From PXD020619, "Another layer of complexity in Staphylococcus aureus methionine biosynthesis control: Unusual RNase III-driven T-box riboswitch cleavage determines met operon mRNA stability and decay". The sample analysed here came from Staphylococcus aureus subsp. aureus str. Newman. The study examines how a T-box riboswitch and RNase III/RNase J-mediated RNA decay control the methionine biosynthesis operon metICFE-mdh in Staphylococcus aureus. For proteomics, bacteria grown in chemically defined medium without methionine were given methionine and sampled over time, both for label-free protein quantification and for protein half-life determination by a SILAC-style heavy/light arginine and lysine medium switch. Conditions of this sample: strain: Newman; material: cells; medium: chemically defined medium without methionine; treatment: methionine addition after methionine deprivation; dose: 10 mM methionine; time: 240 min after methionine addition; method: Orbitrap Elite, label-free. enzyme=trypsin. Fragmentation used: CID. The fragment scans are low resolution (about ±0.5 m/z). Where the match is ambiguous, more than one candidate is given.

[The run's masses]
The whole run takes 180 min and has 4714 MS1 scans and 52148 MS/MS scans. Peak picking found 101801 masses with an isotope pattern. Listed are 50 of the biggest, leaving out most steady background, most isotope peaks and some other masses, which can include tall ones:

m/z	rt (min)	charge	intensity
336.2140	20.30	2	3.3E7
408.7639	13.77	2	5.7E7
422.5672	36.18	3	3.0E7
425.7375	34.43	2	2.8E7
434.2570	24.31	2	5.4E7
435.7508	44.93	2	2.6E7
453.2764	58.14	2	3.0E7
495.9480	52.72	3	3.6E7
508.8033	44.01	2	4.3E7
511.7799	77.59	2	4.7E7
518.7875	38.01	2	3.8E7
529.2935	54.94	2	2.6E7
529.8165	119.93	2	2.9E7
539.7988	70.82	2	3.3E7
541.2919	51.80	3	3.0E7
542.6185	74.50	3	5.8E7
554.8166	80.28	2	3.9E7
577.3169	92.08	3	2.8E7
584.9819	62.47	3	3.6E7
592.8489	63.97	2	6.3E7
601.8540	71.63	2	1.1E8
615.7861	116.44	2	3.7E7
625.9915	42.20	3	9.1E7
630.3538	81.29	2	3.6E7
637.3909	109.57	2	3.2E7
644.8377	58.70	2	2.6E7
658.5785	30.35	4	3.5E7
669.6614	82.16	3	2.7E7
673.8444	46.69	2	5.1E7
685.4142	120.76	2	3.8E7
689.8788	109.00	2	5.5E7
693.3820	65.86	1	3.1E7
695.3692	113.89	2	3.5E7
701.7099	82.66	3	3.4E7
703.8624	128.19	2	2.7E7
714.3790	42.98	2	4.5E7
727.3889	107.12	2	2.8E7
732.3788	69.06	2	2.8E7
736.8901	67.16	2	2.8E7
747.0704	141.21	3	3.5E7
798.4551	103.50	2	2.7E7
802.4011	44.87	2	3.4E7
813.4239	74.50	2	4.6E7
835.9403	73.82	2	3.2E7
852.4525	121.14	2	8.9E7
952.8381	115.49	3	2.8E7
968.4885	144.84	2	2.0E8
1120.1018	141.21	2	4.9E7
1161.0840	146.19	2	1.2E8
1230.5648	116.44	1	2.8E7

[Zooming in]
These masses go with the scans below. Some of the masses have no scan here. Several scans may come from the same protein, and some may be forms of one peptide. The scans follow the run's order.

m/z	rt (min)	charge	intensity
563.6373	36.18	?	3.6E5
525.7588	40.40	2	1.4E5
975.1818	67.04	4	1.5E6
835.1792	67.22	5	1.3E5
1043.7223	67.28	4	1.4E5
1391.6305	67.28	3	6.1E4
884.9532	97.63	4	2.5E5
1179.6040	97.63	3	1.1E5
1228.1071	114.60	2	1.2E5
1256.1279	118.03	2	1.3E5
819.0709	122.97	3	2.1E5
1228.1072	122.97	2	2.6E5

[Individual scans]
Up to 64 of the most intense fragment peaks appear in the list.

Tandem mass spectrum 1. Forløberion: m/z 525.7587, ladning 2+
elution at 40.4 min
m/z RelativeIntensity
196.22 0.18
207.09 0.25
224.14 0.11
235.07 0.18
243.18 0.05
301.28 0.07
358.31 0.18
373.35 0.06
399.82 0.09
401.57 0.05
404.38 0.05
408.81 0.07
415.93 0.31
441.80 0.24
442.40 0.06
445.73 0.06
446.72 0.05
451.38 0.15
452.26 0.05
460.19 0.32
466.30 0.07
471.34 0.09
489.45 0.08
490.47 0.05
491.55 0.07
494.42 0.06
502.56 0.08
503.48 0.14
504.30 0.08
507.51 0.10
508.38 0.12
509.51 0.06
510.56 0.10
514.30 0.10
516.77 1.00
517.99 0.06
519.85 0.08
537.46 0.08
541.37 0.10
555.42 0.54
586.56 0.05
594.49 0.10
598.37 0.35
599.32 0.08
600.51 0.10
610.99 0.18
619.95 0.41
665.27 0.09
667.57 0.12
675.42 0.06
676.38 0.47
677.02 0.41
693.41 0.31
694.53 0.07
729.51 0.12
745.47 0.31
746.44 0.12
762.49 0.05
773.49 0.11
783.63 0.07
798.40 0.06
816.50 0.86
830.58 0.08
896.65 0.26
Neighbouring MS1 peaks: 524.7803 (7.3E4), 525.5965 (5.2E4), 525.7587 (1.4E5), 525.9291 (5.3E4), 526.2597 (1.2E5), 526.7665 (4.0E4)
Fragment annotation: nothing assigned
Best match: not identified

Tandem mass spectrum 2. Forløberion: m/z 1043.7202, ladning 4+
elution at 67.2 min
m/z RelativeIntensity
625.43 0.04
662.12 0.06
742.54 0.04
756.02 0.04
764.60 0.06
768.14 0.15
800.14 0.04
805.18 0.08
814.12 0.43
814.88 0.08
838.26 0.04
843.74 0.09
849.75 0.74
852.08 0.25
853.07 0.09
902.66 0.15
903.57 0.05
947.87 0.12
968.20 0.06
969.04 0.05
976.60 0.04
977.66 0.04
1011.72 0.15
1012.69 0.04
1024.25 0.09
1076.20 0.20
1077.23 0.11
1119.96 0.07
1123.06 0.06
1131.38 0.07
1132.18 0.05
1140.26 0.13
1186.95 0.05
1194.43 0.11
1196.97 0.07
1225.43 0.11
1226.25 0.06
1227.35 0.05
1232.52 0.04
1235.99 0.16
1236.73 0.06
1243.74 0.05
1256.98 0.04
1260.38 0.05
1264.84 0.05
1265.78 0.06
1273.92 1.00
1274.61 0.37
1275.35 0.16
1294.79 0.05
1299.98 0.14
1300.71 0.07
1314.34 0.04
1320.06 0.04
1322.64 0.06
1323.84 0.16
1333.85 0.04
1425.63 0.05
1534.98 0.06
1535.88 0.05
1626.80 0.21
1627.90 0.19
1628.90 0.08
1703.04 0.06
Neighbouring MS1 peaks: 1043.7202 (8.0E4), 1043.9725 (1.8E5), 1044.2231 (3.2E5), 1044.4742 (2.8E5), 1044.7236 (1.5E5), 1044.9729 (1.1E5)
Fragment annotation: 625.43 y5; 976.60 y8; 1322.64 y11; 768.14 y13++; 852.08 y15++; 902.66 y16++; 1076.20 y19++; 1140.26 y20++; 1225.43 y22++; 1273.92 y23++; 849.75 y23+++; 1299.98 y34+++; 764.60 b12++; 1626.80 b13; 814.12 b13++; 947.87 b16++; 1011.72 b17++; 1235.99 b21++; 1425.63 b25++; 1275.35 b22-H2O++; 1627.90 b13 M+1
Best match: FKTTDYEKQEQEVPGLQSEMTPAPDC(+57.02)GETSYQGHQR
Confidence: confident
Competing matches: none close

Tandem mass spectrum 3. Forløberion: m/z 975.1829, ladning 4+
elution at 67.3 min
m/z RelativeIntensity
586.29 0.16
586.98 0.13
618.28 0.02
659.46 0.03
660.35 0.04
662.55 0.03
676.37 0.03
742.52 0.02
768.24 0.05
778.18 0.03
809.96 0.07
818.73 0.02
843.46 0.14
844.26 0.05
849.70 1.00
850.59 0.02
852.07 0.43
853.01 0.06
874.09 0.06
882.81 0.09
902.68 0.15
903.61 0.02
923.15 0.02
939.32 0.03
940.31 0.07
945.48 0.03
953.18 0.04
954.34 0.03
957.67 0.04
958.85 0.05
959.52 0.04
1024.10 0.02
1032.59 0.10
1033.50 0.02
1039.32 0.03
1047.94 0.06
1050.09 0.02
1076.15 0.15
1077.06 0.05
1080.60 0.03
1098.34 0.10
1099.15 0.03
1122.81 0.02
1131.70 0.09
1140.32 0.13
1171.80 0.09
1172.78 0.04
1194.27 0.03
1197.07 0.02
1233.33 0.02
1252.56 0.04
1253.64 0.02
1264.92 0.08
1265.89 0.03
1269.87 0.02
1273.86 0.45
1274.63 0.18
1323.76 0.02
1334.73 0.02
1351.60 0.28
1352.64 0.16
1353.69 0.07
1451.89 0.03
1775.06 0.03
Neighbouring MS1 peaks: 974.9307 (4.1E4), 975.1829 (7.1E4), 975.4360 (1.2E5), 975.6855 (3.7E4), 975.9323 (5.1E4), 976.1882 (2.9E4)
Fragment annotation: 852.07 y15++; 902.68 y16++; 1032.59 y18++; 1076.15 y19++; 1140.32 y20++; 1273.86 y23++; 849.70 y23+++; 882.81 y24+++; 1252.56 b10; 1351.60 b11; 676.37 b11++; 809.96 b14++; 874.09 b15++; 1098.34 b19++; 1264.92 y23-H2O++ or y23-NH3++; 1253.64 b10 M+1; 1352.64 b11 M+1
Best match: TTDYEKQEQEVPGLQSEMTPAPDC(+57.02)GETSYQGHQR as its M+1 isotope
Confidence: possible
Competing matches: TTDYEKQEQEVPGLQSEMTPAPDC(+57.02)GETSYQGHQ(+0.98)R (unlikely); TTDYEKQEQEVPGLQ(+0.98)SEMTPAPDC(+57.02)GETSYQGHQR (unlikely); TTDYEKQEQEVPGLQSEMTPAPDC(+57.02)GETSYQ(+0.98)GHQR (unlikely)

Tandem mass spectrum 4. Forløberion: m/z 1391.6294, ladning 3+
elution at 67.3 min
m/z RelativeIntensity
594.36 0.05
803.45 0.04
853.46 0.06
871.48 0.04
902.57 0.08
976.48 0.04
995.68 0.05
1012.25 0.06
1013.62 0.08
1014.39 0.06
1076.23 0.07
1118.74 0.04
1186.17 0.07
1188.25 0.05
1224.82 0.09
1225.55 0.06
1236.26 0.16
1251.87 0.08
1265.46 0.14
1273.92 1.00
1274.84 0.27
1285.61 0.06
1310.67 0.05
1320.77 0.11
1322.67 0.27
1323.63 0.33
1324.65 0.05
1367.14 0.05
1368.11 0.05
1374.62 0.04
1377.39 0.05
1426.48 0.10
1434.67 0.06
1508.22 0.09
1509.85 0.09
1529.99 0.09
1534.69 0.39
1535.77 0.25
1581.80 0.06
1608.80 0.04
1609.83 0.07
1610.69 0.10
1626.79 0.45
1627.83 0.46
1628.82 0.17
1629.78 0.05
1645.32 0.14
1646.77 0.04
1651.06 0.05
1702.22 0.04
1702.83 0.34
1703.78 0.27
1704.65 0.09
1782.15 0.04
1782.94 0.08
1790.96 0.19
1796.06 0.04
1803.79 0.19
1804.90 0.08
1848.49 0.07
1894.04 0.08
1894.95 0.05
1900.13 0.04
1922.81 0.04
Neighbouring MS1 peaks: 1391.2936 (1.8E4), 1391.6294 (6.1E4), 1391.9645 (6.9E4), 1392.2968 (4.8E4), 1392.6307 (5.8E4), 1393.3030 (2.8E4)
Against scan 2, this peptide measures about 1.01 Da heavier. Shared peaks include that scan's b13, b21++, y8, y11, y16++, y19++, y22++ and y23++.
Fragment annotation: 976.48 y8; 1322.67 y11; 1534.69 y13; 803.45 y14++; 1702.83 y15; 1803.79 y16; 902.57 y16++; 1076.23 y19++; 1225.55 y22++; 1273.92 y23++; 1323.63 y24++; 1790.96 y31++; 1848.49 y32++; 1013.62 b8; 1626.79 b13; 1894.04 b16; 1236.26 b21++; 1426.48 b25++; 1509.85 b12-H2O; 1608.80 b13-H2O; 1609.83 b13-NH3; 1535.77 y13 M+1; 1627.83 b13 M+1; 1703.78 y15 M+1; 1804.90 y16 M+1; 1894.95 b16 M+1
Best match: FKTTDYEKQEQEVPGLQ(+0.98)SEMTPAPDC(+57.02)GETSYQGHQR
Confidence: likely
Competing matches: FKTTDYEKQEQEVPGLQSEMTPAPDC(+57.02)GETSYQGHQR as its M+1 isotope (unlikely)

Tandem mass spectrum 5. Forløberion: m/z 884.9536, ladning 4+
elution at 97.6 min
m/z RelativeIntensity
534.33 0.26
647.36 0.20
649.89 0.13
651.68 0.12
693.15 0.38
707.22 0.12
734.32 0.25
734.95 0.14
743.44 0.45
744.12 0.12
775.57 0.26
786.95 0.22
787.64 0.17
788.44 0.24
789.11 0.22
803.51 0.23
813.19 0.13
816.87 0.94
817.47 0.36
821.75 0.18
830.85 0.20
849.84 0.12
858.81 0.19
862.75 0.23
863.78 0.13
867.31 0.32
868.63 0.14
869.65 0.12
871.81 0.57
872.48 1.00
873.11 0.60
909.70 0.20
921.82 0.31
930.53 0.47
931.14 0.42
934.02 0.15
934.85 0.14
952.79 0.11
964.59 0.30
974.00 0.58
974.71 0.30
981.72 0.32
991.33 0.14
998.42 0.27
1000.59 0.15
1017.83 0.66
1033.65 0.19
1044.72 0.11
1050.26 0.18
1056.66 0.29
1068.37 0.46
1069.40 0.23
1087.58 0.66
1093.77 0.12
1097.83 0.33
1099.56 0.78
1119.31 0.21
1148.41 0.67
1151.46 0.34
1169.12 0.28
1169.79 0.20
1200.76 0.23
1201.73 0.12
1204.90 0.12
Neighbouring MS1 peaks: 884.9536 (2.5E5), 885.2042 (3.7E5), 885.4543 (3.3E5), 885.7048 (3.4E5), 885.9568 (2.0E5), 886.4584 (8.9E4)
Fragment annotation: 930.53 y17++; 974.00 y18++; 1068.37 y20++; 1099.56 y31+++; 534.33 b4; 647.36 b5; 775.57 b6; 872.48 b7; 1000.59 b9; 1087.58 b10; 1200.76 b11; 981.72 b19++; 649.89 y18+++ or y12++; 1017.83 y19++ or y9
Best match: (+57.02)-ALEYLKPGASITTTSSVQGYNPSPILHDYAASK
Confidence: likely
Competing matches: none close

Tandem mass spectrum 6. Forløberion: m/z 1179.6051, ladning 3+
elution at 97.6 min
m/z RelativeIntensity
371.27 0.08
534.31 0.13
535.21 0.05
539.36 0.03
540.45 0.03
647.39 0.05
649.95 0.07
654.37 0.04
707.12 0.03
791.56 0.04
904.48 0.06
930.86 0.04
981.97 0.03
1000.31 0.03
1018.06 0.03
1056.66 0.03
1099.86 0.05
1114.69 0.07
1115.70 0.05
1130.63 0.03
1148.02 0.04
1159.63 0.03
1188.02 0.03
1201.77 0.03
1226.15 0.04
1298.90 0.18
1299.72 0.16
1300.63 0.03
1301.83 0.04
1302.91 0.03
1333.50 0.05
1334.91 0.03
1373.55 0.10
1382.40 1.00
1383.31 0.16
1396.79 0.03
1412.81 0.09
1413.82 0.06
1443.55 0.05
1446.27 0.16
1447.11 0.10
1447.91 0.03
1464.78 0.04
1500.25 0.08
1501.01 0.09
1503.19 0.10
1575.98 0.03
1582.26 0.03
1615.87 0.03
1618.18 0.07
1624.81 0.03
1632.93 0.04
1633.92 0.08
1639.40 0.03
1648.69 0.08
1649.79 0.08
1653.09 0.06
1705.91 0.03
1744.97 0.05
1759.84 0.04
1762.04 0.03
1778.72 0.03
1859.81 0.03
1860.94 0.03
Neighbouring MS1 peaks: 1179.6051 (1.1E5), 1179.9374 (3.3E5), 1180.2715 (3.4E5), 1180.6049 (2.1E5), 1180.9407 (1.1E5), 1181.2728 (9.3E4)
Fragment annotation: 539.36 y5; 654.37 y6; 791.56 y7; 904.48 y8; 1114.69 y10; 1201.77 y11; 1298.90 y12; 1412.81 y13; 1575.98 y14; 1632.93 y15; 1333.50 y26++; 1648.69 y31++; 371.27 b3; 534.31 b4; 647.39 b5; 1301.83 b12; 1500.25 b28++; 1615.87 y15-NH3; 1639.40 y31-H2O++; 1373.55 b26++ or y27-NH3++; 535.21 b4 M+1; 1115.70 y10 M+1; 1299.72 y12 M+1; 1302.91 b12 M+1; 1413.82 y13 M+1
Best match: (+57.02)-ALEYLKPGASITTTSSVQGYNPSPILHDYAASK
Confidence: likely
Competing matches: none close

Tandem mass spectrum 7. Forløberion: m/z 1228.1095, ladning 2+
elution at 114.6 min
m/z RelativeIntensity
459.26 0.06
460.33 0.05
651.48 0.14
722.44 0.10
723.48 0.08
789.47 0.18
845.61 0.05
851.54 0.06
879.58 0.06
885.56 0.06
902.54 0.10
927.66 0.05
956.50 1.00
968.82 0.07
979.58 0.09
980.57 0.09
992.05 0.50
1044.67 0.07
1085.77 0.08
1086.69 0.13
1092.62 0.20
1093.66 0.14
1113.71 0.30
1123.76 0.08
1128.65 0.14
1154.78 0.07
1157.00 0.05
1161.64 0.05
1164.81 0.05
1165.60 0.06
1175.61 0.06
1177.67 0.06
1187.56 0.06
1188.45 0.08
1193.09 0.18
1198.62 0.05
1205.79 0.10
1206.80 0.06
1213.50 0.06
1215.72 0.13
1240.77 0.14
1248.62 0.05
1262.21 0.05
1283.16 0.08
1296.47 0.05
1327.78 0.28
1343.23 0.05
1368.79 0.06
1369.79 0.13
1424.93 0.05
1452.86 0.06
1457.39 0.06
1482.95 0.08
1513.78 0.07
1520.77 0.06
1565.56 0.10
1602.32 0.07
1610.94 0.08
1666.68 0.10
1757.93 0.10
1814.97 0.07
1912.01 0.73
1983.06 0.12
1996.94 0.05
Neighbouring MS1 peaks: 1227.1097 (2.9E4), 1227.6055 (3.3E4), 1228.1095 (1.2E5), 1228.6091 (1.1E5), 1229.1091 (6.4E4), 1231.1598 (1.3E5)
Fragment annotation: 459.26 y4; 789.47 y8; 902.54 y9; 1240.77 y12; 1327.78 y13; 1513.78 y14; 1757.93 y16; 879.58 y16++; 1814.97 y17; 1912.01 y18; 956.50 y18++; 1983.06 y19; 992.05 y19++; 1128.65 b10; 1215.72 b11; 1996.94 b19; 885.56 y9-NH3; 1198.62 b11-NH3; 1187.56 a11
Best match: VNC(+57.02)VAPGPFWSPLQISGGQ(+0.98)PQSK
Confidence: likely
Competing matches: VNC(+57.02)VAPGPFWSPLQISGGQPQ(+0.98)SK (unlikely)
Too few site-determining ions to place the modification firmly.

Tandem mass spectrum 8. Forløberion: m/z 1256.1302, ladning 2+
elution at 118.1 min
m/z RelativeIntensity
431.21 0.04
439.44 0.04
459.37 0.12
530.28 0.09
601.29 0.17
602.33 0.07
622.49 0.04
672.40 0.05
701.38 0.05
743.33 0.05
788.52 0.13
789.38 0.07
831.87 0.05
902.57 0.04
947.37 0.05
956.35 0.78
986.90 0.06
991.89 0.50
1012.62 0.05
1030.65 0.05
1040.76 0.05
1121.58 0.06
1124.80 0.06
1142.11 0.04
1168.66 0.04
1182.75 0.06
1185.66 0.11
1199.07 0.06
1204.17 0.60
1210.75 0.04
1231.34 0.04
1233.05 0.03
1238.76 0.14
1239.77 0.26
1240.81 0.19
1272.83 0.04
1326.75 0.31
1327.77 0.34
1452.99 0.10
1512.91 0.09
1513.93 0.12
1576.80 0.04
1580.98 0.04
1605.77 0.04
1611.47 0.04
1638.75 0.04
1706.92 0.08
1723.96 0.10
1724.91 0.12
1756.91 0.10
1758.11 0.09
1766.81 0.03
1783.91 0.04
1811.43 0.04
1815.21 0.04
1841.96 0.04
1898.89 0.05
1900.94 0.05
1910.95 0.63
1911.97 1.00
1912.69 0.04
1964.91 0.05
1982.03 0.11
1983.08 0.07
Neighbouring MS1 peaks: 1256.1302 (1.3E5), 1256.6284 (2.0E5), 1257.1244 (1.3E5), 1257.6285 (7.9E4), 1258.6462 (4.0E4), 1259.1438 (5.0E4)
Fragment annotation: 459.37 y4; 701.38 y7; 788.52 y8; 1239.77 y12; 1326.75 y13; 1512.91 y14; 1756.91 y16; 1910.95 y18; 956.35 y18++; 1982.03 y19; 991.89 y19++; 431.21 b3; 530.28 b4; 601.29 b5; 1185.66 b10; 1272.83 b11; 1723.96 b15; 1012.62 y10-NH3; 1124.80 y11-H2O; 1168.66 b10-NH3; 1706.92 b15-NH3; 602.33 b5 M+1; 789.38 y8 M+1; 1240.81 y12 M+1; 1724.91 b15 M+1; 1983.08 y19 M+1
Best match: (+57.02)-VNC(+57.02)VAPGPFWSPLQISGGQPQSK
Confidence: possible
Competing matches: none close

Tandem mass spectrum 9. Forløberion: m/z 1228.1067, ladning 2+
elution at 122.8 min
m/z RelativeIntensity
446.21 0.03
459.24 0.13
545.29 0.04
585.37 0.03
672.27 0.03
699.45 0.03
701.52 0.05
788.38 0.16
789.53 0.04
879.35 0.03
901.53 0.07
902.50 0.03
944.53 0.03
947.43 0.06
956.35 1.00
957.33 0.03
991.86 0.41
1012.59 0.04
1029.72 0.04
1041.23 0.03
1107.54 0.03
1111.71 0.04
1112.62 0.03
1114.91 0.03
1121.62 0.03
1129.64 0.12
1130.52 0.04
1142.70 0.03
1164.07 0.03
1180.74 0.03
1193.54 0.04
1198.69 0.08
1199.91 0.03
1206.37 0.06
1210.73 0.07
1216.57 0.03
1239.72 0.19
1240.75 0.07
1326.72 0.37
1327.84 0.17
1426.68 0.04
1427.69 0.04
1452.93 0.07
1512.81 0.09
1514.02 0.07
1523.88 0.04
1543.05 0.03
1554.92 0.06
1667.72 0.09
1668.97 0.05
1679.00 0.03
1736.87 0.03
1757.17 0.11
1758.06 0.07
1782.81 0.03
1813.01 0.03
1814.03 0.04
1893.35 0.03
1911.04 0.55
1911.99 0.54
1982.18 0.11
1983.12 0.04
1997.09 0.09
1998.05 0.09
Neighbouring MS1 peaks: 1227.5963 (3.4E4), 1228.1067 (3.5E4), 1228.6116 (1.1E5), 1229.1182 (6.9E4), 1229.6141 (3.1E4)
Fragment annotation: 459.24 y4; 701.52 y7; 788.38 y8; 901.53 y9; 1029.72 y10; 1142.70 y11; 1239.72 y12; 1326.72 y13; 1512.81 y14; 1757.17 y16; 1814.03 y17; 1911.04 y18; 956.35 y18++; 1982.18 y19; 991.86 y19++; 1041.23 y20++; 545.29 b5; 699.45 b7; 1129.64 b10; 1216.57 b11; 1426.68 b13; 1554.92 b14; 1667.72 b15; 1997.09 b19; 1012.59 y10-NH3; 1198.69 b11-H2O; 1736.87 b16-H2O; 446.21 a4; 789.53 y8 M+1; 902.50 y9 M+1; 1130.52 b10 M+1; 1240.75 y12 M+1; 1327.84 y13 M+1; 1427.69 b13 M+1; 1758.06 y16 M+1; 1911.99 y18 M+1; 1983.12 y19 M+1; 1998.05 b19 M+1
Best match: VN(+0.98)C(+57.02)VAPGPFWSPLQISGGQPQSK
Confidence: likely
Competing matches: none close

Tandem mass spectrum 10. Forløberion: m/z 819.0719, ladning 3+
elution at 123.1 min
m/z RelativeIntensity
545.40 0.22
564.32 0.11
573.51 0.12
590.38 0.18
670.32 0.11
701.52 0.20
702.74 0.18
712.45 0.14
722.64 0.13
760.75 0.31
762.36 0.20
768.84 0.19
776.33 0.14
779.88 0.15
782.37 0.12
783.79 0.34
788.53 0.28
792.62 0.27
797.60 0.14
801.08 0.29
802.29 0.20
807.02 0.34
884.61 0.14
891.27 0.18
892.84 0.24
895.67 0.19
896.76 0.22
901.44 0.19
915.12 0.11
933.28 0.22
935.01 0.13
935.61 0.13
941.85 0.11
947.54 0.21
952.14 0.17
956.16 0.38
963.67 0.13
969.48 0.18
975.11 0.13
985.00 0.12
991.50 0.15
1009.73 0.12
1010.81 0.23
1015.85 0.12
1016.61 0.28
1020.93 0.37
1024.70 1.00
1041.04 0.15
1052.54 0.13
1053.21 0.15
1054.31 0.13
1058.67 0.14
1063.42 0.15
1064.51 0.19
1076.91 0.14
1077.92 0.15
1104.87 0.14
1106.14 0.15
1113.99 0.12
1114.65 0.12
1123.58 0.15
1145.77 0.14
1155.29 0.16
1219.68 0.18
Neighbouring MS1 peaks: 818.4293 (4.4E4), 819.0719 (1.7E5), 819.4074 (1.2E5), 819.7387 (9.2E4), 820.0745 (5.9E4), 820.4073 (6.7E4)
Fragment annotation: 701.52 y7; 788.53 y8; 901.44 y9; 956.16 y18++; 545.40 b5; 935.01 b18++; 1155.29 b22++
Best match: VN(+0.98)C(+57.02)VAPGPFWSPLQISGGQPQSK
Confidence: unlikely
Competing matches: none close

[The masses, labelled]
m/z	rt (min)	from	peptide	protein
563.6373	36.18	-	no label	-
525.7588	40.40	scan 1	no label	-
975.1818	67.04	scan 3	TTDYEKQEQEVPGLQSEMTPAPDC(+57.02)GETSYQGHQR as its M+1 isotope (modification uncertain)	Oxidoreductase, short chain dehydrogenase/reductase family protein (A0A0H3KEP6)
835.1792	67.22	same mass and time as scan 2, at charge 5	FKTTDYEKQEQEVPGLQSEMTPAPDC(+57.02)GETSYQGHQR	Oxidoreductase, short chain dehydrogenase/reductase family protein (A0A0H3KEP6)
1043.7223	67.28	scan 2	FKTTDYEKQEQEVPGLQSEMTPAPDC(+57.02)GETSYQGHQR	Oxidoreductase, short chain dehydrogenase/reductase family protein (A0A0H3KEP6)
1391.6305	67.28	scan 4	FKTTDYEKQEQEVPGLQ(+0.98)SEMTPAPDC(+57.02)GETSYQGHQR (uncertain)	Oxidoreductase, short chain dehydrogenase/reductase family protein (A0A0H3KEP6), if the peptide is right
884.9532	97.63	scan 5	(+57.02)-ALEYLKPGASITTTSSVQGYNPSPILHDYAASK (uncertain)	Oxidoreductase, short chain dehydrogenase/reductase family protein (A0A0H3KEP6), if the peptide is right
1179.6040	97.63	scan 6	(+57.02)-ALEYLKPGASITTTSSVQGYNPSPILHDYAASK (uncertain)	Oxidoreductase, short chain dehydrogenase/reductase family protein (A0A0H3KEP6), if the peptide is right
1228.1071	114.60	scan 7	VNC(+57.02)VAPGPFWSPLQISGGQ(+0.98)PQSK (site uncertain)	Oxidoreductase, short chain dehydrogenase/reductase family protein (A0A0H3KEP6)
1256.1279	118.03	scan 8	(+57.02)-VNC(+57.02)VAPGPFWSPLQISGGQPQSK (only a guess)	Oxidoreductase, short chain dehydrogenase/reductase family protein (A0A0H3KEP6), if the peptide is right
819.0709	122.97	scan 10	VN(+0.98)C(+57.02)VAPGPFWSPLQISGGQPQSK (only a guess)	Oxidoreductase, short chain dehydrogenase/reductase family protein (A0A0H3KEP6), if the peptide is right
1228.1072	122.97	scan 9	VN(+0.98)C(+57.02)VAPGPFWSPLQISGGQPQSK (uncertain)	Oxidoreductase, short chain dehydrogenase/reductase family protein (A0A0H3KEP6), if the peptide is right

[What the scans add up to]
- Scans 2, 3 and 7: 3 peptides of Oxidoreductase, short chain dehydrogenase/reductase family protein (NWMN_2229, A0A0H3KEP6). These scans cover residues 10-45 and 223-245 of its 293 residues. Scans 4, 5, 6, 8, 9 and 10 may belong here too.